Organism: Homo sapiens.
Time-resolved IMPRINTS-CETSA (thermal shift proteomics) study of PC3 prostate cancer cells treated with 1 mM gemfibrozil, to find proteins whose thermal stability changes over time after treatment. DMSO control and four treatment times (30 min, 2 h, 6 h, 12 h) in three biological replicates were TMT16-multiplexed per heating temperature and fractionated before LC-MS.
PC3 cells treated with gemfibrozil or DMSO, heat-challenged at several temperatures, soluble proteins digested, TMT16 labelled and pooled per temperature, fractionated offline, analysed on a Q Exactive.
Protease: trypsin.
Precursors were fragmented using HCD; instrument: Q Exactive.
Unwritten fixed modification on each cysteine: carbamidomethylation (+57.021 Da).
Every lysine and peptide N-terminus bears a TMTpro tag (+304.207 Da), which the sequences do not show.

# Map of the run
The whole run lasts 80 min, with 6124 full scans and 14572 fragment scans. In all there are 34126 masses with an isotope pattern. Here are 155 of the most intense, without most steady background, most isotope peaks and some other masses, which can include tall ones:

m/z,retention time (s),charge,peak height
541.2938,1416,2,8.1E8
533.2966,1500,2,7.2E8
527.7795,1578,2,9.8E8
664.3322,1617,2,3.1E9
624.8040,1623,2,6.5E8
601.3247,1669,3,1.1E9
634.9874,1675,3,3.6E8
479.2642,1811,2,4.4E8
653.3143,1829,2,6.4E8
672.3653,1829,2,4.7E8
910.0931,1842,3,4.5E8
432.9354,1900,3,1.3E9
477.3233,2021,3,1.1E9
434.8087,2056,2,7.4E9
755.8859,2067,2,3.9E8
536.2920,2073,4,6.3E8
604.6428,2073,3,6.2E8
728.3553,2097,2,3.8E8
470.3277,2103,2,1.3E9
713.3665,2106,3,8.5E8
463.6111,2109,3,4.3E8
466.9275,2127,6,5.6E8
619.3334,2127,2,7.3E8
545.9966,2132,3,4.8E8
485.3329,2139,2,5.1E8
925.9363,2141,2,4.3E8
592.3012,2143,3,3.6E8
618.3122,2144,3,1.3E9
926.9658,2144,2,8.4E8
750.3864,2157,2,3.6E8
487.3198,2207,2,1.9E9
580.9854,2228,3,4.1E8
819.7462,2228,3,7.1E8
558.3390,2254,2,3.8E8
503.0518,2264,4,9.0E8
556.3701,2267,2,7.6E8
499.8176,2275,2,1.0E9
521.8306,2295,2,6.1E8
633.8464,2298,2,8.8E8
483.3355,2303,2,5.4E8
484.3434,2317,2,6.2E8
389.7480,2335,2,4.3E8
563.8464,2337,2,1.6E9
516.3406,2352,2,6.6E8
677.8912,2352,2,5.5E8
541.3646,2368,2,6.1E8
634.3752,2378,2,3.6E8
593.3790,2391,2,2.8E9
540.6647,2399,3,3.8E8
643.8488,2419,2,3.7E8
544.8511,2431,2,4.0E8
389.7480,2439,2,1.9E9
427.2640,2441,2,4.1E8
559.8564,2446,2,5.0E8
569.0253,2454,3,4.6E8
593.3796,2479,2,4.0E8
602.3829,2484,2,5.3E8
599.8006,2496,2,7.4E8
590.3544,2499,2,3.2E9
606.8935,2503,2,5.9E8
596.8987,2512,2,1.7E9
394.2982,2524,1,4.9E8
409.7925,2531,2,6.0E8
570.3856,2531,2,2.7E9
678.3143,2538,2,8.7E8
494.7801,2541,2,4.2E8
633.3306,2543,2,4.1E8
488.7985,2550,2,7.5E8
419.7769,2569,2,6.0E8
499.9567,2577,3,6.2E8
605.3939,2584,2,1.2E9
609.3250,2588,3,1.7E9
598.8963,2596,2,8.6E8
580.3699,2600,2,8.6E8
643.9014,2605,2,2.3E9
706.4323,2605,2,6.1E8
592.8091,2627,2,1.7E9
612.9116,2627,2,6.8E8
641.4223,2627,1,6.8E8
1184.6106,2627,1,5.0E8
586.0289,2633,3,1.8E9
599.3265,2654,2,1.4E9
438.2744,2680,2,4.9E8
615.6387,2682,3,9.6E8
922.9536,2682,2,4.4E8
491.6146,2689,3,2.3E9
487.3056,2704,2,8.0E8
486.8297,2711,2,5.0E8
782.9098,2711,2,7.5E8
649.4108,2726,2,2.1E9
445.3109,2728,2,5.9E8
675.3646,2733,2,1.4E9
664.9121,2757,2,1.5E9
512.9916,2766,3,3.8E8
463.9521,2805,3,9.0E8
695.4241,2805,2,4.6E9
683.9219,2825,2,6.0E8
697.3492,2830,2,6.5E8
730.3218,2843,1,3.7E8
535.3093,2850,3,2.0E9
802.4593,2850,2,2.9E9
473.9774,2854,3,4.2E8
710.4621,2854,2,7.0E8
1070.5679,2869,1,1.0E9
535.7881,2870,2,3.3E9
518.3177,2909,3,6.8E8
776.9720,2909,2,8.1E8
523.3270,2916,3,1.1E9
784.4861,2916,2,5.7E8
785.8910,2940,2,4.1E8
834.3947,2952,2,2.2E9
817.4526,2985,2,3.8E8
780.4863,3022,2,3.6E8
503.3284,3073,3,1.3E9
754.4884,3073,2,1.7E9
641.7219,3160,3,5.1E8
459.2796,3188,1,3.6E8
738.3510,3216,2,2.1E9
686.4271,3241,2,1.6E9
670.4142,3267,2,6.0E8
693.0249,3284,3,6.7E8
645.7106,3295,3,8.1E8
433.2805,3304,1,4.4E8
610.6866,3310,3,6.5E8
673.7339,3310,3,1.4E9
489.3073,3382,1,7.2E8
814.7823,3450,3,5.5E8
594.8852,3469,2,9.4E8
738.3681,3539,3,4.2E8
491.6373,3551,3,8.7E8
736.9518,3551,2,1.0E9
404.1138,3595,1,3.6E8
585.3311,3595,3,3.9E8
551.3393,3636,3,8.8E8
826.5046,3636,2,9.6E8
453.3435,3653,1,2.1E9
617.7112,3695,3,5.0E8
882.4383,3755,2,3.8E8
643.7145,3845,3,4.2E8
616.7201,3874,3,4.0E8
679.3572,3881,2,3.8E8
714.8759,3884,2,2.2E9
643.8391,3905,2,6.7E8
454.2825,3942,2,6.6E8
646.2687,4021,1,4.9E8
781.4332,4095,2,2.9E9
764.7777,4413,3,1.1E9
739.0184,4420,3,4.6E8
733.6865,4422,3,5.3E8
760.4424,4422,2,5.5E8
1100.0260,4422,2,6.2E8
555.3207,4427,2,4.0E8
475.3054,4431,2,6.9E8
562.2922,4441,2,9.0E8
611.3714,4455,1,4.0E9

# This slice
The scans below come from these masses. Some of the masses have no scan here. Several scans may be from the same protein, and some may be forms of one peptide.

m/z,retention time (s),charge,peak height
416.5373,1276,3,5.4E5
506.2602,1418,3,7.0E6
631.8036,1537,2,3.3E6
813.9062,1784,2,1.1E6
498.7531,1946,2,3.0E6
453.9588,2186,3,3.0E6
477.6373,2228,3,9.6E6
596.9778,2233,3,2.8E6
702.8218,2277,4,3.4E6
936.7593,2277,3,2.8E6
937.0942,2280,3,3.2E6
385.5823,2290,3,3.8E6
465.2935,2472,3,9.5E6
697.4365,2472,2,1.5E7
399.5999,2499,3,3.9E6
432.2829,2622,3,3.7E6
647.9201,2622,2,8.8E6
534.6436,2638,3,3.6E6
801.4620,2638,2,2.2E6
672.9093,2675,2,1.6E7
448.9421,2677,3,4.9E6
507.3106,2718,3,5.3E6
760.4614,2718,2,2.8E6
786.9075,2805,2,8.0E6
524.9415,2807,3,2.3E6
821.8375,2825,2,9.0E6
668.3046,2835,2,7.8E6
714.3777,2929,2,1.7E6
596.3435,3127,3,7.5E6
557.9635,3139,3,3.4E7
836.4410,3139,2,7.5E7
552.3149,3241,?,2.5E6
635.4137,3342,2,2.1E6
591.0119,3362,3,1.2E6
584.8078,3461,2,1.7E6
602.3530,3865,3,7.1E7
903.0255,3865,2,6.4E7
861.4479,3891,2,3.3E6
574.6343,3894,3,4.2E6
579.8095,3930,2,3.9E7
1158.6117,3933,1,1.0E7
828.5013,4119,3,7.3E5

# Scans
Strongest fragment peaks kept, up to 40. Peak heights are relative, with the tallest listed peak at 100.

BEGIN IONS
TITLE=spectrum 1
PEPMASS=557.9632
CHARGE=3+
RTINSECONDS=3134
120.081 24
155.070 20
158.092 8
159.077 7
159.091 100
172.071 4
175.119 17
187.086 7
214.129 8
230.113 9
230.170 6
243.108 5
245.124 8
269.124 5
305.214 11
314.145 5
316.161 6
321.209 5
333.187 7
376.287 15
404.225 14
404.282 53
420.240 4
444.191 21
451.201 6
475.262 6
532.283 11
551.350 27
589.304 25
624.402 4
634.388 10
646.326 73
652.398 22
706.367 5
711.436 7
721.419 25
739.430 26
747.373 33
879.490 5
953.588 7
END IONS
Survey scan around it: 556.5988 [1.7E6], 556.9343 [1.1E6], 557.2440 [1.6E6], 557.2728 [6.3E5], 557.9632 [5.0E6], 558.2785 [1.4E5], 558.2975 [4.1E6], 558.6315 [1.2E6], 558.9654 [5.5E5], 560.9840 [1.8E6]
Fragment matches:
m/z 175.119: y1
m/z 333.187: y3
m/z 404.225: y4
m/z 475.262: y5
m/z 532.283: y6
m/z 589.304: y7
m/z 646.326: y8
m/z 747.373: y9
m/z 404.282: b1
m/z 551.350: b2
m/z 652.398: b3
m/z 739.430: b4
m/z 158.092: y1-NH3
m/z 245.124: y2-NH3
m/z 316.161: y3-NH3
m/z 634.388: b3-H2O
m/z 721.419: b4-H2O
m/z 376.287: a1
m/z 624.402: a3
m/z 711.436: a4
m/z 159.077: internal TG
m/z 172.071: internal GGG
m/z 230.113: internal AAS
m/z 243.108: internal GGGA
m/z 120.081: immonium F
m/z 159.091: immonium W
m/z 305.214: whole tag
Putative IDs: {"VFTSWTGGGAAASR": "99%"}

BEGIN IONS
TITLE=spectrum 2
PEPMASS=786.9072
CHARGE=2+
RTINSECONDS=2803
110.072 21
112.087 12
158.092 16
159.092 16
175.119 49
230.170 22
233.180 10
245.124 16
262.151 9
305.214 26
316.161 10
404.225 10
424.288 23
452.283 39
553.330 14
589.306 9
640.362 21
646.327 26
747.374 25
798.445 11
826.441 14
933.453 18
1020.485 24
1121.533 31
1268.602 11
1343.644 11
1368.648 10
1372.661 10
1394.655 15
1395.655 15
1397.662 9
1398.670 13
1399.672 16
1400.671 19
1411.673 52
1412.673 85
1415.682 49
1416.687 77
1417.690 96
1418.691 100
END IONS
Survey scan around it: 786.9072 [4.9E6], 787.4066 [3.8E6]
Against scan 1, the neutral mass is about 99.07 Da lighter. Recurring here: scan 1's y1, y4, y7, y8 and y9. Shifted by that mass: scan 1's b2 to 452.283 (b1 here), b3 to 553.330 (b2 here), b4 to 640.362 (b3 here).
Fragment matches:
m/z 175.119: y1
m/z 262.151: y2
m/z 404.225: y4
m/z 589.306: y7
m/z 646.327: y8
m/z 747.374: y9
m/z 933.453: y10
m/z 1020.485: y11
m/z 1121.533: y12
m/z 452.283: b1
m/z 553.330: b2
m/z 640.362: b3
m/z 826.441: b4
m/z 158.092: y1-NH3
m/z 245.124: y2-NH3
m/z 316.161: y3-NH3
m/z 424.288: a1
m/z 798.445: a4
m/z 112.087: immonium R-NH3
m/z 159.092: immonium W
m/z 305.214: whole tag
Putative IDs: {"FTSWTGGGAAASR": "99%"}

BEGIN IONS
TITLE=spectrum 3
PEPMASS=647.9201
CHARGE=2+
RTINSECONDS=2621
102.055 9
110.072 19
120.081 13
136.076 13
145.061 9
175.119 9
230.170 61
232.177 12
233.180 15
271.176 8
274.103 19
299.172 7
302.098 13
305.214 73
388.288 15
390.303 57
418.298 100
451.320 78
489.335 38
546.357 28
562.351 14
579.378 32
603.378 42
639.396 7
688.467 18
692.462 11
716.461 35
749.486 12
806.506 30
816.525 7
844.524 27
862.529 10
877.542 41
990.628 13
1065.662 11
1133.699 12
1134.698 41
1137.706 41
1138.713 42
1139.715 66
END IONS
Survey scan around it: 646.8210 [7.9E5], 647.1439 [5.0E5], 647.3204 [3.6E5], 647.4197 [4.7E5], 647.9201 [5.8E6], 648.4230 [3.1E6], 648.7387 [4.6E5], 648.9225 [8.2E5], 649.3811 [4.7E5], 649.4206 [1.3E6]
Fragment matches:
m/z 451.320: y1
m/z 579.378: y2
m/z 692.462: y3
m/z 749.486: y4
m/z 806.506: y5
m/z 877.542: y6
m/z 418.298: b1
m/z 489.335: b2
m/z 546.357: b3
m/z 603.378: b4
m/z 716.461: b5
m/z 844.524: b6
m/z 562.351: y2-NH3
m/z 390.303: a1
m/z 688.467: a5
m/z 816.525: a6
m/z 299.172: internal GLQ
m/z 305.214: whole tag
Putative IDs: {"LAGGLQK": "99%"}

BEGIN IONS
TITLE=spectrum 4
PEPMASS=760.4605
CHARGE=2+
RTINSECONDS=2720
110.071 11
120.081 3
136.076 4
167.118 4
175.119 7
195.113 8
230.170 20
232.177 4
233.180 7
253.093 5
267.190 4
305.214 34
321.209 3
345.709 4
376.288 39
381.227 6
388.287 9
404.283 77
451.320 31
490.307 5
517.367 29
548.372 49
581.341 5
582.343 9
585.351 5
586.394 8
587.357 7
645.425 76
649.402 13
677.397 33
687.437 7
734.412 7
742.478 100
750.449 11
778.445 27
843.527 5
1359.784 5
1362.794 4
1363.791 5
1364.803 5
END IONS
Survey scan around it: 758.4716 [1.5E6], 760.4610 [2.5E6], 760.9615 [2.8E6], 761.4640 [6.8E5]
Fragment matches:
m/z 451.320: y1
m/z 548.372: y2
m/z 645.425: y3
m/z 742.478: y4
m/z 843.527: y5
m/z 404.283: b1
m/z 517.367: b2
m/z 677.397: b3
m/z 778.445: b4
m/z 376.288: a1
m/z 649.402: a3
m/z 750.449: a4
m/z 167.118: internal PP-CO
m/z 195.113: internal PP
m/z 305.214: whole tag
Putative IDs: {"VLCTPPPK": "99%"}

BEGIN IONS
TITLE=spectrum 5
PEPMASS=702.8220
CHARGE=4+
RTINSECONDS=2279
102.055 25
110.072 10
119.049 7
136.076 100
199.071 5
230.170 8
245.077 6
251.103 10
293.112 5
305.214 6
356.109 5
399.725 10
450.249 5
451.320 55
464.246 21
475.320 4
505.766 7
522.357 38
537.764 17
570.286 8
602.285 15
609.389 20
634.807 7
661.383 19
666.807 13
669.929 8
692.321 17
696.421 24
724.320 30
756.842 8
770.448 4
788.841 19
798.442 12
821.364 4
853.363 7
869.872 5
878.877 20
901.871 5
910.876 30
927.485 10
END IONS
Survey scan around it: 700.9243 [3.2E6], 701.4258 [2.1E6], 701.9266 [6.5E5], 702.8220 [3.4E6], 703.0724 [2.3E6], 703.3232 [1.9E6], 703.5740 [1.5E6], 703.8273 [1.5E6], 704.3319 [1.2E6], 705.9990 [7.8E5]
Fragment matches:
m/z 451.320: y1
m/z 522.357: y2
m/z 609.389: y3
m/z 696.421: y4
m/z 475.320: b2
m/z 661.383: b4
m/z 798.442: b5
m/z 399.725: b5^2+
m/z 927.485: b6
m/z 464.246: b6^2+
m/z 537.764: b7^2+
m/z 602.285: b8^2+
m/z 666.807: b9^2+
m/z 724.320: b10^2+
m/z 788.841: b11^2+
m/z 853.363: b12^2+
m/z 910.876: b13^2+
m/z 901.871: b13-H2O^2+
m/z 770.448: a5
m/z 245.077: internal ED
m/z 293.112: internal YE
m/z 102.055: immonium E
m/z 110.072: immonium H
m/z 136.076: immonium Y
m/z 305.214: whole tag
Putative IDs: {"GLGEHEM[+15.9949]EEDEEDYESSAK": "99%"}

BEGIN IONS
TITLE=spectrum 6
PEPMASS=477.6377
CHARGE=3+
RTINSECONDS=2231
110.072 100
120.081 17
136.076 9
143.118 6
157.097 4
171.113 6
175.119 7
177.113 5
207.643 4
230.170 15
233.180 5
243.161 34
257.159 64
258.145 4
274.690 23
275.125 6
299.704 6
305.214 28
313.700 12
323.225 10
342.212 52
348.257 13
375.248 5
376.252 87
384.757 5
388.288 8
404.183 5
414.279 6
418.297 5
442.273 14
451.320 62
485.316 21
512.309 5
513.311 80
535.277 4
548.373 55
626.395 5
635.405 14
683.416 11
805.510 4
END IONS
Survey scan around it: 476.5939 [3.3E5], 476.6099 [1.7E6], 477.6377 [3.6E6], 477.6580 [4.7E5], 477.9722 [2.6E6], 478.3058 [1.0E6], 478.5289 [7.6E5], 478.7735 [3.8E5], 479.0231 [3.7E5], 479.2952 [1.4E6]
Fragment matches:
m/z 451.320: y1
m/z 548.373: y2
m/z 274.690: y2^2+
m/z 635.405: y3
m/z 805.510: y5
m/z 376.252: b1
m/z 513.311: b2
m/z 257.159: b2^2+
m/z 626.395: b3
m/z 313.700: b3^2+
m/z 683.416: b4
m/z 342.212: b4^2+
m/z 442.273: b6^2+
m/z 348.257: a1
m/z 485.316: a2
m/z 143.118: internal LG-CO
m/z 171.113: internal LG
m/z 258.145: internal GLS
m/z 110.072: immonium H
m/z 305.214: whole tag
Putative IDs: {"AHLGLSPK": "99%"}

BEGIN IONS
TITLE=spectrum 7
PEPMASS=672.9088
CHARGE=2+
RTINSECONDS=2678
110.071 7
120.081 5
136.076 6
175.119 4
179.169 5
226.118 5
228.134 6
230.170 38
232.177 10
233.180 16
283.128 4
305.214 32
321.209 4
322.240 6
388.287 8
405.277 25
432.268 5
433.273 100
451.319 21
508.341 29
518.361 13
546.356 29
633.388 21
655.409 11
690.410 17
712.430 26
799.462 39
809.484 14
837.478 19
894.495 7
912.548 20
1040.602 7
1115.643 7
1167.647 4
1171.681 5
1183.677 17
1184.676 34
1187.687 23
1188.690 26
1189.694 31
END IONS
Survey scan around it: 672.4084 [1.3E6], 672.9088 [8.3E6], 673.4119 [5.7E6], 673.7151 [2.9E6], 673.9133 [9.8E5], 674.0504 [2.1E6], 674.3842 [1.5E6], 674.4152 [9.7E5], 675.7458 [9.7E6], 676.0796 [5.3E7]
Fragment matches:
m/z 451.319: y1
m/z 508.341: y2
m/z 655.409: y3
m/z 712.430: y4
m/z 799.462: y5
m/z 912.548: y6
m/z 433.273: b1
m/z 546.356: b2
m/z 633.388: b3
m/z 690.410: b4
m/z 837.478: b5
m/z 894.495: b6
m/z 405.277: a1
m/z 518.361: a2
m/z 809.484: a5
m/z 120.081: immonium F
m/z 305.214: whole tag
Putative IDs: {"QISGFGK": "99%"}

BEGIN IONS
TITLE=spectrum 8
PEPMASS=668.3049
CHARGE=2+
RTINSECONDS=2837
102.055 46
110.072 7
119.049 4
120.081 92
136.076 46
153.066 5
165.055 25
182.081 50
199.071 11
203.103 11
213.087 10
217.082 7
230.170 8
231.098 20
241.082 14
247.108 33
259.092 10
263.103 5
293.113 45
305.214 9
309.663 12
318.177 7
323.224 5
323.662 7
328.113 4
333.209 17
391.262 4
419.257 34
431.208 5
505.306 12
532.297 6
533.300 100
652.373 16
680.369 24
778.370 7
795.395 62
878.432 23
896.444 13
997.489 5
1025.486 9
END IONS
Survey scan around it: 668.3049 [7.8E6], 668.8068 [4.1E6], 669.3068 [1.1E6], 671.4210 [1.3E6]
Fragment matches:
m/z 182.081: y1
m/z 419.257: b1
m/z 533.300: b2
m/z 680.369: b3
m/z 795.395: b4
m/z 896.444: b5
m/z 1025.486: b6
m/z 293.113: y2-H2O
m/z 778.370: b4-NH3
m/z 878.432: b5-H2O
m/z 391.262: a1
m/z 505.306: a2
m/z 652.373: a3
m/z 997.489: a6
m/z 199.071: internal DT-H2O
m/z 203.103: internal TE-CO
m/z 213.087: internal TE-H2O
m/z 217.082: internal DT
m/z 231.098: internal TE
m/z 241.082: internal EE-H2O
m/z 259.092: internal EE
m/z 263.103: internal FD
m/z 102.055: immonium E
m/z 120.081: immonium F
m/z 136.076: immonium Y
m/z 305.214: whole tag
Putative IDs: {"NNFDTEEY": "99%"}

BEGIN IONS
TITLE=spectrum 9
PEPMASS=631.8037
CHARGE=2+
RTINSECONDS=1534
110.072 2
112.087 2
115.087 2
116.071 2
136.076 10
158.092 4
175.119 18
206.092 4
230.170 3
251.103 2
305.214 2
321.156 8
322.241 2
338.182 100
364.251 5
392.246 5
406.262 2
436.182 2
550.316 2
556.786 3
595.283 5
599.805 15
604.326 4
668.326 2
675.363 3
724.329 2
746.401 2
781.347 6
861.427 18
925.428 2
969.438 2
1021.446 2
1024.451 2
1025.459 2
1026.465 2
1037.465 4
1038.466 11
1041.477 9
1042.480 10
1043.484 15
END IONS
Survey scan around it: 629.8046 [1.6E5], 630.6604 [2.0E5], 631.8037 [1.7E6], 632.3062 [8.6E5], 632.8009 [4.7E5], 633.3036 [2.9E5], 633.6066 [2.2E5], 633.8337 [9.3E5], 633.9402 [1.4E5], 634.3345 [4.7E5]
Fragment matches:
m/z 175.119: y1
m/z 338.182: y2
m/z 595.283: y5
m/z 724.329: y6
m/z 436.182: y7^2+
m/z 392.246: b1
m/z 668.326: b3
m/z 925.428: b6
m/z 158.092: y1-NH3
m/z 321.156: y2-NH3
m/z 604.326: b3-CH4SO
m/z 675.363: b4-CH4SO
m/z 746.401: b5-CH4SO
m/z 861.427: b6-CH4SO
m/z 364.251: a1
m/z 599.805: p-CH4SO^2+
m/z 112.087: immonium R-NH3
m/z 136.076: immonium Y
m/z 305.214: whole tag
Putative IDs: {"SM[+15.9949]EAADYR": "99%"}

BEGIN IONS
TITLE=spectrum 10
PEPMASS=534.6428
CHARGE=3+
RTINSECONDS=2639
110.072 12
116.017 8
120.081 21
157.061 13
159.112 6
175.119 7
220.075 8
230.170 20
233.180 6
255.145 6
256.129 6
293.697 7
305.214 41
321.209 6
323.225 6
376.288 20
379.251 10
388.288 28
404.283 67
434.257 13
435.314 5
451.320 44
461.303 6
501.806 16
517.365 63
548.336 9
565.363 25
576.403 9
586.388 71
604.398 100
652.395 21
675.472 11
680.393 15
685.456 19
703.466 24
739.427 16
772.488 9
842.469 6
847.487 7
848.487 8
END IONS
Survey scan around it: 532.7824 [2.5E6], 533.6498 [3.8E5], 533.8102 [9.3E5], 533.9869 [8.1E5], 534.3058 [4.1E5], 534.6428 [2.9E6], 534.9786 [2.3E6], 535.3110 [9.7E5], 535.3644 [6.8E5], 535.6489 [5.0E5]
Fragment matches:
m/z 451.320: y1
m/z 565.363: y2
m/z 652.395: y3
m/z 739.427: y4
m/z 404.283: b1
m/z 517.365: b2
m/z 604.398: b3
m/z 703.466: b4
m/z 548.336: y2-NH3
m/z 586.388: b3-H2O
m/z 685.456: b4-H2O
m/z 376.288: a1
m/z 576.403: a3
m/z 675.472: a4
m/z 305.214: whole tag
Putative IDs: {"VLSVCSSNK": "99%"}

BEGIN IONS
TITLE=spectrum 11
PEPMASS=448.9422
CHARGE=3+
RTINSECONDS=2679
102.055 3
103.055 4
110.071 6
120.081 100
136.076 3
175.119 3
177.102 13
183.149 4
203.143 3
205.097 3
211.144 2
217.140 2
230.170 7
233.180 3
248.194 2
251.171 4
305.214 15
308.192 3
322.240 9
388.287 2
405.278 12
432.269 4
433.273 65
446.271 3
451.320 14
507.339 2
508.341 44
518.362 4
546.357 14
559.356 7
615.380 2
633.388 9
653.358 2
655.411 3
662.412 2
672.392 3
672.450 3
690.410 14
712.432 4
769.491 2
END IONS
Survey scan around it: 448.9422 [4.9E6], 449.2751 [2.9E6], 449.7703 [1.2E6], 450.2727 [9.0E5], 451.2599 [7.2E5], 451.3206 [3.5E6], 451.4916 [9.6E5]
The same neutral mass as scan 7, in a different charge state and at about the same time. Recurring here: that scan's b1, b2, b3, b4, y1, y2, y3 and y4.
Fragment matches:
m/z 451.320: y1
m/z 508.341: y2
m/z 655.411: y3
m/z 712.432: y4
m/z 433.273: b1
m/z 546.357: b2
m/z 633.388: b3
m/z 690.410: b4
m/z 615.380: b3-H2O
m/z 405.278: a1
m/z 518.362: a2
m/z 662.412: a4
m/z 177.102: internal GF-CO
m/z 205.097: internal GF
m/z 120.081: immonium F
m/z 305.214: whole tag
Putative IDs: {"QISGFGK": "99%"}

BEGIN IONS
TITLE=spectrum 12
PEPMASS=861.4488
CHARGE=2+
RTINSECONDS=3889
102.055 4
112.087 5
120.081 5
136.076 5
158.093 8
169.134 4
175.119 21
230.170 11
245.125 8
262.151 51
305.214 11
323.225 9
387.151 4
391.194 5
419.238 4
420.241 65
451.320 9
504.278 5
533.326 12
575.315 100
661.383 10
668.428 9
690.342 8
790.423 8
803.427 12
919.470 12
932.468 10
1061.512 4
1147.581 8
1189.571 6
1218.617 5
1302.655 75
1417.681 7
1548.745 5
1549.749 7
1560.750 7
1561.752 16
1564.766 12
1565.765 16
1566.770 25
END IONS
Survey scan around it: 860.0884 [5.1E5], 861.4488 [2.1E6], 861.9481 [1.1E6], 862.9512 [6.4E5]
Fragment matches:
m/z 175.119: y1
m/z 262.151: y2
m/z 391.194: y3
m/z 504.278: y4
m/z 575.315: y5
m/z 690.342: y6
m/z 803.427: y7
m/z 932.468: y8
m/z 1061.512: y9
m/z 1189.571: y10
m/z 1302.655: y11
m/z 420.241: b1
m/z 533.326: b2
m/z 661.383: b3
m/z 790.423: b4
m/z 919.470: b5
m/z 1147.581: b7
m/z 1218.617: b8
m/z 158.093: y1-NH3
m/z 245.125: y2-NH3
m/z 387.151: internal QEE
m/z 102.055: immonium E
m/z 112.087: immonium R-NH3
m/z 305.214: whole tag
Putative IDs: {"N[+0.9840]LQEEIDALESR": "99%"}

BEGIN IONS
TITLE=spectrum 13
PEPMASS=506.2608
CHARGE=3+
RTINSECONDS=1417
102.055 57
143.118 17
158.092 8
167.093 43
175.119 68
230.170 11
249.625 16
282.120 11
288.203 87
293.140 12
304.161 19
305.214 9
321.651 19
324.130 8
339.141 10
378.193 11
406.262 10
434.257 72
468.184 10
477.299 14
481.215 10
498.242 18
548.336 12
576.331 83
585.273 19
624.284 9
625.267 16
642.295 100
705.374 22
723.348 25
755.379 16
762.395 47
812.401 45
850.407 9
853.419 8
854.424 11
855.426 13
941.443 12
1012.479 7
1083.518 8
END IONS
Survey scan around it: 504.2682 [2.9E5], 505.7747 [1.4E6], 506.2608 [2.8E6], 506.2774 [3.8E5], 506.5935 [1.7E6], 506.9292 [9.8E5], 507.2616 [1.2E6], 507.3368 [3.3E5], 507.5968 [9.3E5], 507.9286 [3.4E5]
Fragment matches:
m/z 498.242: y4
m/z 249.625: y4^2+
m/z 585.273: y5
m/z 293.140: y5^2+
m/z 642.295: y6
m/z 321.651: y6^2+
m/z 755.379: y7
m/z 378.193: y7^2+
m/z 812.401: y8
m/z 941.443: y9
m/z 1012.479: y10
m/z 1083.518: y11
m/z 434.257: b1
m/z 576.331: b3
m/z 705.374: b4
m/z 762.395: b5
m/z 481.215: y4-NH3
m/z 624.284: y6-H2O
m/z 625.267: y6-NH3
m/z 406.262: a1
m/z 477.299: a2
m/z 548.336: a3
m/z 282.120: internal GSH
m/z 102.055: immonium E
m/z 305.214: whole tag
Putative IDs: {"EAAEGLGSHDRA": "99%"}

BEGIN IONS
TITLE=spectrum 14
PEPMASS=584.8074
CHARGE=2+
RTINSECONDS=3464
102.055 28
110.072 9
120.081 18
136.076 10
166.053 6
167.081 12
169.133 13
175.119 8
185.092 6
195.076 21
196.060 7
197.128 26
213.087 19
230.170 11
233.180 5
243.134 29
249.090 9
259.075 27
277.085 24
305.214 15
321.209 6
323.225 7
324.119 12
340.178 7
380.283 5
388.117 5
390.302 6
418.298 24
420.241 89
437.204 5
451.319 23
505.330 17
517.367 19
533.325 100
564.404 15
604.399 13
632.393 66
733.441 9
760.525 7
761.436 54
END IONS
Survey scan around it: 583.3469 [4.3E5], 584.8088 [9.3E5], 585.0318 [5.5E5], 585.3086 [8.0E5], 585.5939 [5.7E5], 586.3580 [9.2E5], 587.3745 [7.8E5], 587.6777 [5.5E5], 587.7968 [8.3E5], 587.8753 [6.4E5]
Fragment matches:
m/z 420.241: b1
m/z 533.325: b2
m/z 632.393: b3
m/z 761.436: b4
m/z 243.134: y2-H2O
m/z 505.330: a2
m/z 604.399: a3
m/z 733.441: a4
m/z 249.090: internal EM[+15.9949]-CO
m/z 259.075: internal EM[+15.9949]-H2O
m/z 277.085: internal EM[+15.9949]
m/z 102.055: immonium E
m/z 305.214: whole tag
Putative IDs: {"DIVEM[+15.9949]EL": "90%"}

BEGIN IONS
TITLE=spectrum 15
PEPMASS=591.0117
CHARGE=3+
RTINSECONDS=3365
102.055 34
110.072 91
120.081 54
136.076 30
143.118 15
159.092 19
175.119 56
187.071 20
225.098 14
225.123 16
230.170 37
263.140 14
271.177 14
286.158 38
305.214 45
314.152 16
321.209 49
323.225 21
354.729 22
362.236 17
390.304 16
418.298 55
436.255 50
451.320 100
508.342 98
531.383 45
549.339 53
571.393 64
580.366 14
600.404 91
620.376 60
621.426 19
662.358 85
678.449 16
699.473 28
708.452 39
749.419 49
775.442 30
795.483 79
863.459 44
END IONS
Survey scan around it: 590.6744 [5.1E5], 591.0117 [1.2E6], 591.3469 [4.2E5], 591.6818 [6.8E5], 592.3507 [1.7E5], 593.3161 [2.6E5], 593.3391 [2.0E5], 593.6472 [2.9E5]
Fragment matches:
m/z 175.119: y1
m/z 571.393: y5
m/z 708.452: y6
m/z 354.729: y6^2+
m/z 795.483: y7
m/z 436.255: b1
m/z 549.339: b2
m/z 620.376: b3
m/z 749.419: b4
m/z 863.459: b5
m/z 271.177: y2-NH3
m/z 102.055: immonium E
m/z 110.072: immonium H
m/z 305.214: whole tag
Putative IDs: {"MLAENISHGLLLR": "99%"}

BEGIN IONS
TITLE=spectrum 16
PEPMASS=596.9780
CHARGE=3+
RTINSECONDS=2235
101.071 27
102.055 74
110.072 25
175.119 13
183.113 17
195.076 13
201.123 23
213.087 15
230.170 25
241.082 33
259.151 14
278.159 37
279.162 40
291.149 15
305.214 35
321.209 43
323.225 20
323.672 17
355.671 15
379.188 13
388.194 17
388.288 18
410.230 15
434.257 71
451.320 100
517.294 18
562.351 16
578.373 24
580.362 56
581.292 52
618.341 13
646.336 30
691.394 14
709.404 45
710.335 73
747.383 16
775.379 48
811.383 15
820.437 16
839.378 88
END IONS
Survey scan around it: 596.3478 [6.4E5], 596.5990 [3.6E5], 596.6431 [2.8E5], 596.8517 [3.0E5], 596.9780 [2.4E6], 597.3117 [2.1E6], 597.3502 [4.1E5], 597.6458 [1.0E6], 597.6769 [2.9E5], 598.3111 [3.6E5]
Fragment matches:
m/z 451.320: y1
m/z 580.362: y2
m/z 709.404: y3
m/z 434.257: b1
m/z 581.292: b2
m/z 710.335: b3
m/z 839.378: b4
m/z 562.351: y2-H2O
m/z 691.394: y3-H2O
m/z 820.437: y4-NH3
m/z 410.230: y4-H2O^2+
m/z 517.294: b2-CH4SO
m/z 646.336: b3-CH4SO
m/z 775.379: b4-CH4SO
m/z 811.383: a4
m/z 101.071: immonium Q
m/z 102.055: immonium E
m/z 305.214: whole tag
Putative IDs: {"EM[+15.9949]EELQEEK": "99%"}

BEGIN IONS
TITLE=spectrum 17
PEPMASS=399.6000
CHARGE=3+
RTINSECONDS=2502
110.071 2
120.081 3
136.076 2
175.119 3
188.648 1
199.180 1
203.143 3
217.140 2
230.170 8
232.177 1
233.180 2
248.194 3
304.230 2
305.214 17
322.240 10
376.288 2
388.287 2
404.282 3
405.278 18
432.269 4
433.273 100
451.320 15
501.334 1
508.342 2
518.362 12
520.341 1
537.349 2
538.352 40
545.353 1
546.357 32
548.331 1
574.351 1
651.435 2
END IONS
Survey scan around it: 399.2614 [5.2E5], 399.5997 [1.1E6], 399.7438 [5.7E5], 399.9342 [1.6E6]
Fragment matches:
m/z 175.119: y1
m/z 651.435: y5
m/z 433.273: b1
m/z 546.357: b2
m/z 405.278: a1
m/z 518.362: a2
m/z 110.071: immonium H
m/z 305.214: whole tag
Putative IDs: {"QLILLHR": "75%"}

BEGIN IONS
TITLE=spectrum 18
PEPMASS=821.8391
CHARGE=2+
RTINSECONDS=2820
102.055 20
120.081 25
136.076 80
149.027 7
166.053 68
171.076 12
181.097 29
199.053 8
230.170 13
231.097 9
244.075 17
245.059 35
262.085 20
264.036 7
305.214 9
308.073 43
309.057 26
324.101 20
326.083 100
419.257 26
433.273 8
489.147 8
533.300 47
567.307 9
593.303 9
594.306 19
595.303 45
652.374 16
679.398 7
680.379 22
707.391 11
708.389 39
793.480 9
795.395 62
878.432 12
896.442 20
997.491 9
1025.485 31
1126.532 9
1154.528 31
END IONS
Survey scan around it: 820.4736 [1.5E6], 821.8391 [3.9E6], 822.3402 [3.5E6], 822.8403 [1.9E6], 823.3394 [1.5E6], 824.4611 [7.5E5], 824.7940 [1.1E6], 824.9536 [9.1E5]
Compared with scan 8, this peptide measures about 307.07 Da heavier. Recurring here: scan 8's b1, b2, b4, b5 and b6. Moved by the same mass: scan 8's y1 to 489.147 (y3 here).
Fragment matches:
m/z 166.053: y1
m/z 326.083: y2
m/z 489.147: y3
m/z 419.257: b1
m/z 533.300: b2
m/z 795.395: b4
m/z 896.442: b5
m/z 1025.485: b6
m/z 1154.528: b7
m/z 262.085: y2-CH4SO
m/z 308.073: y2-H2O
m/z 878.432: b5-H2O
m/z 652.374: a3
m/z 997.491: a6
m/z 1126.532: a7
m/z 231.097: internal TE
m/z 324.101: internal YC
m/z 102.055: immonium E
m/z 120.081: immonium F
m/z 136.076: immonium Y
m/z 305.214: whole tag
Putative IDs: {"NNFDTEEYCM[+15.9949]": "99%"}

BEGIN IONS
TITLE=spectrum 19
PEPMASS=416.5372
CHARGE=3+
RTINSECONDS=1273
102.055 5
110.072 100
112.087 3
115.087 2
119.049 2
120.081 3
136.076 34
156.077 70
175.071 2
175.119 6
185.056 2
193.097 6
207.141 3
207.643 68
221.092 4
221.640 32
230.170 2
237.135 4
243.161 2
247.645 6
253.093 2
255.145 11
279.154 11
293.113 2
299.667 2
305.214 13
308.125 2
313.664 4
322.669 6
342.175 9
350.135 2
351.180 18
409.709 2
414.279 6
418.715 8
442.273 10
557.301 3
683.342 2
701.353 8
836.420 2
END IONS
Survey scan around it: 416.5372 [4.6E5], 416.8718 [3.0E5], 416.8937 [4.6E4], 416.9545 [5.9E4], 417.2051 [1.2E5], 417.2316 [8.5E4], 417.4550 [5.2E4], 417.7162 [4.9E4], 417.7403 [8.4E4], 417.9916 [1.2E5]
Fragment matches:
m/z 156.077: y1
m/z 255.145: y2
m/z 442.273: b1
m/z 221.640: b1^2+
m/z 557.301: b2
m/z 279.154: b2^2+
m/z 322.669: b3^2+
m/z 701.353: b4
m/z 351.180: b4^2+
m/z 237.135: y2-H2O
m/z 313.664: b3-H2O^2+
m/z 683.342: b4-H2O
m/z 342.175: b4-H2O^2+
m/z 414.279: a1
m/z 193.097: internal GY-CO
m/z 221.092: internal GY
m/z 293.113: internal YE
m/z 308.125: internal SGY
m/z 350.135: internal GYE
m/z 102.055: immonium E
m/z 110.072: immonium H
m/z 136.076: immonium Y
m/z 305.214: whole tag
Putative IDs: {"HDSGYEVH": "98%"}

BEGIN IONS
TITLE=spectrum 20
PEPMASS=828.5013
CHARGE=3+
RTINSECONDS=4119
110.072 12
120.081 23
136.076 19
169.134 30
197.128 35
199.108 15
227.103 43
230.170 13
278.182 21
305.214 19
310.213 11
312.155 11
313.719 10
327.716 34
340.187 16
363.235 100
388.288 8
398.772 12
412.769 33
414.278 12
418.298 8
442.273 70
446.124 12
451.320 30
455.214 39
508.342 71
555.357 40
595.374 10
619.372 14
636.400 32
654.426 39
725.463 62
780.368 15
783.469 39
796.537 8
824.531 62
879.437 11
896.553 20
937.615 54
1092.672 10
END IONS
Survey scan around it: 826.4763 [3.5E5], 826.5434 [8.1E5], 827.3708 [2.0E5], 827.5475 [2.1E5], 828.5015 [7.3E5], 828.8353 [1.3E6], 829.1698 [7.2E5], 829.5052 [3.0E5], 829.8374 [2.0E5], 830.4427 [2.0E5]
Fragment matches:
m/z 451.320: y1
m/z 508.342: y2
m/z 636.400: y3
m/z 783.469: y4
m/z 896.553: y5
m/z 1092.672: y7
m/z 442.273: b1
m/z 555.357: b2
m/z 278.182: b2^2+
m/z 654.426: b3
m/z 327.716: b3^2+
m/z 725.463: b4
m/z 363.235: b4^2+
m/z 824.531: b5
m/z 412.769: b5^2+
m/z 937.615: b6
m/z 619.372: y3-NH3
m/z 414.278: a1
m/z 796.537: a5
m/z 169.134: internal PV-CO
m/z 197.128: internal PV
m/z 199.108: internal PE-CO
m/z 227.103: internal PE
m/z 310.213: internal VLP
m/z 312.155: internal DPV
m/z 340.187: internal LPE
m/z 455.214: internal PEID
m/z 110.072: immonium H
m/z 120.081: immonium F
m/z 305.214: whole tag
Putative IDs: {"HIVAVLPEIDPVLFQGK": "99%"}

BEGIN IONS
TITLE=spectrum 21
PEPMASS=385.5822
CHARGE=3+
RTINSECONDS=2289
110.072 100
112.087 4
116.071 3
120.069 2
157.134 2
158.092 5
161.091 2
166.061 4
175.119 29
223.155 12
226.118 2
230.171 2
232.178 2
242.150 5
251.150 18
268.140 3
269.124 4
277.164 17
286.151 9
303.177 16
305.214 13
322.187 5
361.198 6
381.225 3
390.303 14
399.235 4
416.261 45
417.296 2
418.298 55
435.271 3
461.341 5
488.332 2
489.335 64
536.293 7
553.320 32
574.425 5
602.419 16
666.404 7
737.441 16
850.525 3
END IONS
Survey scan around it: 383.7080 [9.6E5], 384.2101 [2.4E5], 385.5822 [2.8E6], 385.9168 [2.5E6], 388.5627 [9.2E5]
Fragment matches:
m/z 175.119: y1
m/z 303.177: y2
m/z 416.261: y3
m/z 553.320: y4
m/z 277.164: y4^2+
m/z 666.404: y5
m/z 737.441: y6
m/z 418.298: b1
m/z 489.335: b2
m/z 602.419: b3
m/z 158.092: y1-NH3
m/z 286.151: y2-NH3
m/z 399.235: y3-NH3
m/z 536.293: y4-NH3
m/z 390.303: a1
m/z 461.341: a2
m/z 574.425: a3
m/z 223.155: internal IH-CO
m/z 242.150: internal LQ
m/z 251.150: internal IH
m/z 322.187: internal AIH
m/z 435.271: internal AIHL
m/z 110.072: immonium H
m/z 112.087: immonium R-NH3
m/z 305.214: whole tag
Putative IDs: {"LAIHLQR": "99%"}

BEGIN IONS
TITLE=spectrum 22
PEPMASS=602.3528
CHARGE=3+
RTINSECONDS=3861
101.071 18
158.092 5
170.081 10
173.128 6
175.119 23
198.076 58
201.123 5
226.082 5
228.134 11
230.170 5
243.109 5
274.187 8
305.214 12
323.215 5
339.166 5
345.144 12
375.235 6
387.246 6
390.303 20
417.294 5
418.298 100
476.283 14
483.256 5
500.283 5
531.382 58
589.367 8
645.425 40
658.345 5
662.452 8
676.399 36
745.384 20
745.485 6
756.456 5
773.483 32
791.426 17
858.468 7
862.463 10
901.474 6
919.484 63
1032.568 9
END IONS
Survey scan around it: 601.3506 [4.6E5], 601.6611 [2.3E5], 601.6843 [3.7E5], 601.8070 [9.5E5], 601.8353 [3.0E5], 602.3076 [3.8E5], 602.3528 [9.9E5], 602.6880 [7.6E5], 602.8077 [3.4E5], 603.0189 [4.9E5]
Fragment matches:
m/z 175.119: y1
m/z 375.235: y3
m/z 476.283: y4
m/z 589.367: y5
m/z 676.399: y6
m/z 791.426: y7
m/z 862.463: y8
m/z 919.484: y9
m/z 1032.568: y10
m/z 418.298: b1
m/z 531.382: b2
m/z 645.425: b3
m/z 773.483: b4
m/z 158.092: y1-NH3
m/z 901.474: y9-H2O
m/z 756.456: b4-NH3
m/z 390.303: a1
m/z 745.485: a4
m/z 173.128: internal SL-CO
m/z 201.123: internal SL
m/z 228.134: internal LN
m/z 243.109: internal NQ
m/z 101.071: immonium Q
m/z 305.214: whole tag
Putative IDs: {"ILNQLGADSLTSLR": "99%"}

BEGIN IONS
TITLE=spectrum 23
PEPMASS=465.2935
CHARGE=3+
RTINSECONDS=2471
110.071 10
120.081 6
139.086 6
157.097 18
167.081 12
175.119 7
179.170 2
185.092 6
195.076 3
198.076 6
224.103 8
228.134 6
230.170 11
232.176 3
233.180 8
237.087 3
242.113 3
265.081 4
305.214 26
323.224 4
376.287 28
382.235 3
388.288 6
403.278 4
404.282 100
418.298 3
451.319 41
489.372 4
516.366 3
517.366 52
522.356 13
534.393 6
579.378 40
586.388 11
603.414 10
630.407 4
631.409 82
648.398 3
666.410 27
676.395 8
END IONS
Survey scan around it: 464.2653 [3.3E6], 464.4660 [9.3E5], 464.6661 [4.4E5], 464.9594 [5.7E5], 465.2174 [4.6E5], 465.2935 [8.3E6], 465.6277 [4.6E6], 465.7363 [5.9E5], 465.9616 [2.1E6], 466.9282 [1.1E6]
Fragment matches:
m/z 451.319: y1
m/z 522.356: y2
m/z 579.378: y3
m/z 666.410: y4
m/z 382.235: y5^2+
m/z 404.282: b1
m/z 517.366: b2
m/z 631.409: b3
m/z 648.398: y4-H2O
m/z 376.287: a1
m/z 489.372: a2
m/z 603.414: a3
m/z 157.097: internal PS-CO
m/z 167.081: internal PS-H2O
m/z 185.092: internal PS
m/z 224.103: internal PSG-H2O
m/z 228.134: internal LN
m/z 242.113: internal PSG
m/z 305.214: whole tag
Putative IDs: {"VLNPSGAK": "99%"}

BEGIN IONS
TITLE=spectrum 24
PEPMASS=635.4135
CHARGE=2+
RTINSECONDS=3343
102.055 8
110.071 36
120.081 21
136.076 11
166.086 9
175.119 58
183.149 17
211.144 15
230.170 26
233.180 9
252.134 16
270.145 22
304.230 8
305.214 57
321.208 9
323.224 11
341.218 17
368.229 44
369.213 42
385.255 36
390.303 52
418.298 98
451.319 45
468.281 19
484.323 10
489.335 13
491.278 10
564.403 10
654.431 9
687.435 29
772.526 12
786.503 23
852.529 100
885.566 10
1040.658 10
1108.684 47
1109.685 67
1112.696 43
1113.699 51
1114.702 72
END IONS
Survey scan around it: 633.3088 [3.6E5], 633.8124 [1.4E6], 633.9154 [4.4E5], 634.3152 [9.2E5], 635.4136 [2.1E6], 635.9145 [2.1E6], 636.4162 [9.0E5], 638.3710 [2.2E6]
Fragment matches:
m/z 175.119: y1
m/z 385.255: y3
m/z 484.323: y4
m/z 654.431: y6
m/z 852.529: y8
m/z 418.298: b1
m/z 687.435: b4
m/z 786.503: b5
m/z 885.566: b6
m/z 368.229: y3-NH3
m/z 390.303: a1
m/z 252.134: internal PTA-H2O
m/z 270.145: internal PTA
m/z 369.213: internal PTAV
m/z 468.281: internal PTAVV
m/z 305.214: whole tag
Putative IDs: {"LPTAVVPLR": "99%"}

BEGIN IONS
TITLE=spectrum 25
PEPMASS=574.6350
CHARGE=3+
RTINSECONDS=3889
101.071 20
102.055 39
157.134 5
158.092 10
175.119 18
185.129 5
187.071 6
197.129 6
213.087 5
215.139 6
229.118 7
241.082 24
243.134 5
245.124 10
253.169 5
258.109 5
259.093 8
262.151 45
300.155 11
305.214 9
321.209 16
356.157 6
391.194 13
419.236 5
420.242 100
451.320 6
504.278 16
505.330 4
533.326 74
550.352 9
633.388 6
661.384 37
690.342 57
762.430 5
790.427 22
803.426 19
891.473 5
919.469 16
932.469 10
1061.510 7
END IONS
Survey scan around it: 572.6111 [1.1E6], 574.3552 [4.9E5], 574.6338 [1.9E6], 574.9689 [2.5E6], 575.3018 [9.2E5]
Same neutral mass as scan 12, in a different charge state and at about the same time. Shared peaks include that scan's y1, y2, y3, y4, y6, y7, y8 and y9.
Fragment matches:
m/z 175.119: y1
m/z 262.151: y2
m/z 391.194: y3
m/z 504.278: y4
m/z 690.342: y6
m/z 803.426: y7
m/z 932.469: y8
m/z 1061.510: y9
m/z 420.242: b1
m/z 533.326: b2
m/z 661.384: b3
m/z 790.427: b4
m/z 919.469: b5
m/z 158.092: y1-NH3
m/z 245.124: y2-NH3
m/z 505.330: a2
m/z 633.388: a3
m/z 762.430: a4
m/z 891.473: a5
m/z 157.134: internal AL-CO
m/z 185.129: internal AL
m/z 187.071: internal DA
m/z 215.139: internal EI-CO
m/z 229.118: internal ID
m/z 241.082: internal EE-H2O
m/z 243.134: internal EI
m/z 258.109: internal QE
m/z 259.093: internal EE
m/z 300.155: internal IDA
m/z 101.071: immonium Q
m/z 102.055: immonium E
m/z 305.214: whole tag
Putative IDs: {"N[+0.9840]LQEEIDALESR": "99%"}

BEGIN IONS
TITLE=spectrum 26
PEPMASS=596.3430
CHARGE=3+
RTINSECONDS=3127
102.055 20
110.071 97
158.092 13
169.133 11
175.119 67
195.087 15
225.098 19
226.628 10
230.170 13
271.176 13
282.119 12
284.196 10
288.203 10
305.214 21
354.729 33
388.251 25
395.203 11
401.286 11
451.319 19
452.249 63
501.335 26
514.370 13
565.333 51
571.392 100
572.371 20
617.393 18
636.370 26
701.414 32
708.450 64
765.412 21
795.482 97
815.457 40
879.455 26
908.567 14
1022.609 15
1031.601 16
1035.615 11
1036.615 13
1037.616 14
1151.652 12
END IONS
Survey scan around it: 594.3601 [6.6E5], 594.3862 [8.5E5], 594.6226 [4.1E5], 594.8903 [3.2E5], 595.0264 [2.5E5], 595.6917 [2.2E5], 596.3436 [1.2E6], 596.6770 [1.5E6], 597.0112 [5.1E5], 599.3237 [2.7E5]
Relative to scan 15, this peptide measures about 15.99 Da heavier. The peaks in common include that scan's y1, y5, y6, y6^2+ and y7. Moved by the same mass: scan 15's b1 to 452.249, b2 to 565.333, b3 to 636.370, b4 to 765.412, b5 to 879.455.
Fragment matches:
m/z 175.119: y1
m/z 288.203: y2
m/z 401.286: y3
m/z 514.370: y4
m/z 571.392: y5
m/z 708.450: y6
m/z 354.729: y6^2+
m/z 795.482: y7
m/z 908.567: y8
m/z 1022.609: y9
m/z 1151.652: y10
m/z 452.249: b1
m/z 565.333: b2
m/z 636.370: b3
m/z 765.412: b4
m/z 879.455: b5
m/z 158.092: y1-NH3
m/z 271.176: y2-NH3
m/z 501.335: b2-CH4SO
m/z 572.371: b3-CH4SO
m/z 701.414: b4-CH4SO
m/z 815.457: b5-CH4SO
m/z 195.087: internal HG
m/z 225.098: internal SH
m/z 282.119: internal SHG
m/z 284.196: internal GLL
m/z 395.203: internal ISHG
m/z 102.055: immonium E
m/z 110.071: immonium H
m/z 305.214: whole tag
Putative IDs: {"M[+15.9949]LAENISHGLLLR": "99%"}

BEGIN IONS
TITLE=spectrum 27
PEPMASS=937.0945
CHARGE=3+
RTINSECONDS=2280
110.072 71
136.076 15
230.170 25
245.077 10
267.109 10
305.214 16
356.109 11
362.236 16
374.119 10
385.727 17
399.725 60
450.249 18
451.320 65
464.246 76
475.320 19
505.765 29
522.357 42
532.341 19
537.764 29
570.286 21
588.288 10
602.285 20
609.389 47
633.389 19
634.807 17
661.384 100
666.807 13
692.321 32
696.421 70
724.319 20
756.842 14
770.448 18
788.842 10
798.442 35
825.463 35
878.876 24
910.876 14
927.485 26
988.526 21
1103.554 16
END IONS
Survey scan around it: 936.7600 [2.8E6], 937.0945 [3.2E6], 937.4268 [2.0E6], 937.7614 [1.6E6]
Fragment matches:
m/z 451.320: y1
m/z 522.357: y2
m/z 609.389: y3
m/z 696.421: y4
m/z 825.463: y5
m/z 988.526: y6
m/z 1103.554: y7
m/z 362.236: b1
m/z 475.320: b2
m/z 532.341: b3
m/z 661.384: b4
m/z 798.442: b5
m/z 399.725: b5^2+
m/z 927.485: b6
m/z 464.246: b6^2+
m/z 537.764: b7^2+
m/z 602.285: b8^2+
m/z 666.807: b9^2+
m/z 724.319: b10^2+
m/z 788.842: b11^2+
m/z 910.876: b13^2+
m/z 633.389: a4
m/z 770.448: a5
m/z 245.077: internal ED
m/z 267.109: internal EH
m/z 356.109: internal EED-H2O
m/z 374.119: internal EED
m/z 110.072: immonium H
m/z 136.076: immonium Y
m/z 305.214: whole tag
Putative IDs: {"GLGEHEM[+15.9949]EEDEEDYESSAK via the M+1 peak": "99%"}

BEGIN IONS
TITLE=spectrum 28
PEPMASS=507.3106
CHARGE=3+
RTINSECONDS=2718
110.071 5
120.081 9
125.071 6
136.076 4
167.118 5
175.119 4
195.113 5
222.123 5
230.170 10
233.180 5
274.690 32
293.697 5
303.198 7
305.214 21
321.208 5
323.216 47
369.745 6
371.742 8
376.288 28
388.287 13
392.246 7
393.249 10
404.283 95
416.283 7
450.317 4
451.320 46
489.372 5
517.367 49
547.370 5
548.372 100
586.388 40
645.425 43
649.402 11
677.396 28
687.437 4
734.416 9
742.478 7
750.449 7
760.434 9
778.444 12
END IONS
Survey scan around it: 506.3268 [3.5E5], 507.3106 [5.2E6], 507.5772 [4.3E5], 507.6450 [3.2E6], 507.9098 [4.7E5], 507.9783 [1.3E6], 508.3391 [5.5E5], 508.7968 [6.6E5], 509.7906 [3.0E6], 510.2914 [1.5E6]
The same neutral mass as scan 4, in a different charge state and at about the same time. Recurring here: scan 4's b1, b2, b3, b4, y1, y2, y3 and y4.
Fragment matches:
m/z 451.320: y1
m/z 548.372: y2
m/z 274.690: y2^2+
m/z 645.425: y3
m/z 323.216: y3^2+
m/z 742.478: y4
m/z 371.742: y4^2+
m/z 404.283: b1
m/z 517.367: b2
m/z 677.396: b3
m/z 778.444: b4
m/z 760.434: b4-H2O
m/z 376.288: a1
m/z 489.372: a2
m/z 649.402: a3
m/z 750.449: a4
m/z 167.118: internal PP-CO
m/z 195.113: internal PP
m/z 305.214: whole tag
Putative IDs: {"VLCTPPPK": "99%"}

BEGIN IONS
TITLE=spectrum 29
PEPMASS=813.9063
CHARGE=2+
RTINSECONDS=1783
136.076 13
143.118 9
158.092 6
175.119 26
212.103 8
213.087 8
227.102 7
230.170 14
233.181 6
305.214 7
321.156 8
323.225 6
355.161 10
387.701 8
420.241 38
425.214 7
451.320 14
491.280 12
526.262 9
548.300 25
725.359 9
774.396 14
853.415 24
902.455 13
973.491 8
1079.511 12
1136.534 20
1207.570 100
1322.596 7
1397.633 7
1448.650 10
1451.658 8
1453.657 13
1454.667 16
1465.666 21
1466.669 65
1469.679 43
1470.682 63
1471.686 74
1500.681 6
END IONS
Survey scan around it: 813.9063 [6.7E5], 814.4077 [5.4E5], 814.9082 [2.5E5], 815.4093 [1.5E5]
Fragment matches:
m/z 175.119: y1
m/z 425.214: y3
m/z 526.262: y4
m/z 725.359: y6
m/z 853.415: y7
m/z 1079.511: y9
m/z 1136.534: y10
m/z 1207.570: y11
m/z 420.241: b1
m/z 491.280: b2
m/z 548.300: b3
m/z 774.396: b5
m/z 902.455: b6
m/z 973.491: b7
m/z 158.092: y1-NH3
m/z 321.156: y2-NH3
m/z 227.102: internal PE
m/z 355.161: internal PEQ
m/z 136.076: immonium Y
m/z 305.214: whole tag
Putative IDs: {"DAGPEQAQTSYR": "99%"}

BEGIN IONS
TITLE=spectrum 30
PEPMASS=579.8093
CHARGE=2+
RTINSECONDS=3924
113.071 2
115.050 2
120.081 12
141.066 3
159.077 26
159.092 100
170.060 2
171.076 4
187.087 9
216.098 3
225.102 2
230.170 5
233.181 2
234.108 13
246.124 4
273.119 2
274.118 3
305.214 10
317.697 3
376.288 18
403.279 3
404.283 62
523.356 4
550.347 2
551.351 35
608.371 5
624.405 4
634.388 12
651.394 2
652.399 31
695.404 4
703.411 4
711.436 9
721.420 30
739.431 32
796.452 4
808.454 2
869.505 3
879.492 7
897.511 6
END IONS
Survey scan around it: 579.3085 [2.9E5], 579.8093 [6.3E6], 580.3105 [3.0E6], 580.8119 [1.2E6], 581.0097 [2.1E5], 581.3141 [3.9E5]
Compared with scan 1, the neutral mass is about 513.26 Da lighter. Recurring here: scan 1's b1, b2, b3 and b4. Moved by the same mass: that scan's y9 to 234.108 (y3 here).
Fragment matches:
m/z 234.108: y3
m/z 404.283: b1
m/z 551.351: b2
m/z 652.399: b3
m/z 739.431: b4
m/z 115.050: y2-H2O
m/z 216.098: y3-H2O
m/z 634.388: b3-H2O
m/z 721.420: b4-H2O
m/z 376.288: a1
m/z 523.356: a2
m/z 624.405: a3
m/z 711.436: a4
m/z 141.066: internal TG-H2O
m/z 159.077: internal TG
m/z 246.124: internal SW-CO
m/z 274.118: internal SW
m/z 120.081: immonium F
m/z 159.092: immonium W
m/z 305.214: whole tag
Putative IDs: {"VFTSWTGG": "95%"}

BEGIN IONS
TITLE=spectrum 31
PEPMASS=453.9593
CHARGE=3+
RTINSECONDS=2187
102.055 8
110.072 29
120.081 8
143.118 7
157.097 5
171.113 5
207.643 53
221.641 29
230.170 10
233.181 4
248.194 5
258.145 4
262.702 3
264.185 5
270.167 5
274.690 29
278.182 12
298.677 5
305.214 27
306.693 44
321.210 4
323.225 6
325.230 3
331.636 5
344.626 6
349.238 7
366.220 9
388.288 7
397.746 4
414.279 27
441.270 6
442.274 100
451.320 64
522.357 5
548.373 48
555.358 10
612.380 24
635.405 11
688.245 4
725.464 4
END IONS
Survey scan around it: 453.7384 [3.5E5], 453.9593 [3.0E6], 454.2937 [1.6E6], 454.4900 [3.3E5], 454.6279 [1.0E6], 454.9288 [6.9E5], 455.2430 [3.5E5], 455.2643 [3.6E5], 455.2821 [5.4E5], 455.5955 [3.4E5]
Compared with scan 6, this peptide measures about 71.04 Da lighter. Shared peaks include scan 6's y1, y2, y2^2+ and y3. Shifted by that mass, divided by the ion's charge: that scan's b2 to 442.274 (b1 here), b2^2+ to 221.641 (b1^2+ here), b3 to 555.358 (b2 here), b3^2+ to 278.182 (b2^2+ here), b4 to 612.380 (b3 here).
Fragment matches:
m/z 451.320: y1
m/z 548.373: y2
m/z 274.690: y2^2+
m/z 635.405: y3
m/z 442.274: b1
m/z 221.641: b1^2+
m/z 555.358: b2
m/z 278.182: b2^2+
m/z 612.380: b3
m/z 306.693: b3^2+
m/z 725.464: b4
m/z 397.746: b5-H2O^2+
m/z 414.279: a1
m/z 143.118: internal LG-CO
m/z 171.113: internal LG
m/z 258.145: internal GLS
m/z 110.072: immonium H
m/z 305.214: whole tag
Putative IDs: {"HLGLSPK": "98%"}

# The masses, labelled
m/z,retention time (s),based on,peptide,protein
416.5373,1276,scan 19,HDSGYEVH,APP
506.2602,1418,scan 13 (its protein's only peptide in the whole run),EAAEGLGSHDRA,CAPN2 (rests on one peptide)
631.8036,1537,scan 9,SM[+15.9949]EAADYR,CTTN
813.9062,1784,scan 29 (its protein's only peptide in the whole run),DAGPEQAQTSYR,CBARP (rests on one peptide)
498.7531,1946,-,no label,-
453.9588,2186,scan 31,HLGLSPK,DNPEP
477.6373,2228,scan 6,AHLGLSPK,DNPEP
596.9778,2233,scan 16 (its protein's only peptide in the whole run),EM[+15.9949]EELQEEK,ZEB1 (rests on one peptide)
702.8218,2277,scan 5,GLGEHEM[+15.9949]EEDEEDYESSAK,LNPEP
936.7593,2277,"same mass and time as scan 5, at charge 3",GLGEHEM[+15.9949]EEDEEDYESSAK,LNPEP
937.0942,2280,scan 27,GLGEHEM[+15.9949]EEDEEDYESSAK via the M+1 peak,LNPEP
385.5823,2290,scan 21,LAIHLQR,DNPEP
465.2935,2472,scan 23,VLNPSGAK,FLNC
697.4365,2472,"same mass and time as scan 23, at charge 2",VLNPSGAK,FLNC
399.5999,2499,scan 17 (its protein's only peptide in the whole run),QLILLHR (uncertain),"PNPLA7, if the peptide is right (rests on one peptide)"
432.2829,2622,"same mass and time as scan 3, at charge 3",LAGGLQK,CTNNB1
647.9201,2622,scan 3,LAGGLQK,CTNNB1
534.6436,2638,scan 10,VLSVCSSNK,CTNNB1
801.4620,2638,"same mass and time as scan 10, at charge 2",VLSVCSSNK,CTNNB1
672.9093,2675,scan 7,QISGFGK,CD46
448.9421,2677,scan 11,QISGFGK,CD46
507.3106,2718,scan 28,VLCTPPPK,CD46
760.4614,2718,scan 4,VLCTPPPK,CD46
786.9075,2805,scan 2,FTSWTGGGAAASR,"Protease 1 (P15636) of Achromobacter lyticus, a contaminant"
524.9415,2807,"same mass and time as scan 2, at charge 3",FTSWTGGGAAASR,"Protease 1 (P15636) of Achromobacter lyticus, a contaminant"
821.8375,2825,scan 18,NNFDTEEYCM[+15.9949],APP
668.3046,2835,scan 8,NNFDTEEY,APP
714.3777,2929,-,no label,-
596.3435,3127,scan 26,M[+15.9949]LAENISHGLLLR,AMPD2
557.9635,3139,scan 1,VFTSWTGGGAAASR,"Protease 1 (P15636) of Achromobacter lyticus, a contaminant"
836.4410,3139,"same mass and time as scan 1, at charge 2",VFTSWTGGGAAASR,"Protease 1 (P15636) of Achromobacter lyticus, a contaminant"
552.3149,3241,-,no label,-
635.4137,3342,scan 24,LPTAVVPLR,LNPEP
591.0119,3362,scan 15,MLAENISHGLLLR,AMPD2
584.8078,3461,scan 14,DIVEM[+15.9949]EL,DNPEP
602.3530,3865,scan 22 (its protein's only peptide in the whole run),ILNQLGADSLTSLR,BTF3 (rests on one peptide)
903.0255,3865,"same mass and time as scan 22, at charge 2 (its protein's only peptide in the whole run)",ILNQLGADSLTSLR,BTF3 (rests on one peptide)
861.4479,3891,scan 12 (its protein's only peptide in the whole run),N[+0.9840]LQEEIDALESR,PFDN4 (rests on one peptide)
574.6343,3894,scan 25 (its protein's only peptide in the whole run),N[+0.9840]LQEEIDALESR,PFDN4 (rests on one peptide)
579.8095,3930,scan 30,VFTSWTGG,"Protease 1 (P15636) of Achromobacter lyticus, a contaminant"
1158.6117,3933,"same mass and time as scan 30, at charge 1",VFTSWTGG,"Protease 1 (P15636) of Achromobacter lyticus, a contaminant"
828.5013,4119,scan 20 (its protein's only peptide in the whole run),HIVAVLPEIDPVLFQGK,NAGK (rests on one peptide)

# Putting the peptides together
- Scans 1, 2 and 30: 3 peptides of Protease 1 (P15636, Achromobacter lyticus), a common contaminant. These scans cover residues 435-448 of its 653 residues.
- Scans 3 and 10: 2 peptides of Catenin beta-1 (CTNNB1, P35222). These scans cover residues 275-281 and 346-354 of its 781 residues.
- Scans 4, 7, 11 and 28: 2 peptides of Membrane cofactor protein (CD46, P15529). These scans cover residues 160-167 and 238-244 of its 392 residues.
- Scans 5, 24 and 27: 2 peptides of Leucyl-cystinyl aminopeptidase (LNPEP, Q9UIQ6). These scans cover residues 57-75 and 168-176 of its 1025 residues.
- Scans 6, 14, 21 and 31: 4 peptides of Aspartyl aminopeptidase (DNPEP, Q9ULA0). These scans cover residues 177-183 and 236-250 of its 485 residues.
- Scans 8, 18 and 19: 3 peptides of Amyloid-beta precursor protein (APP, P05067). These scans cover residues 329-338 and 677-684 of its 770 residues.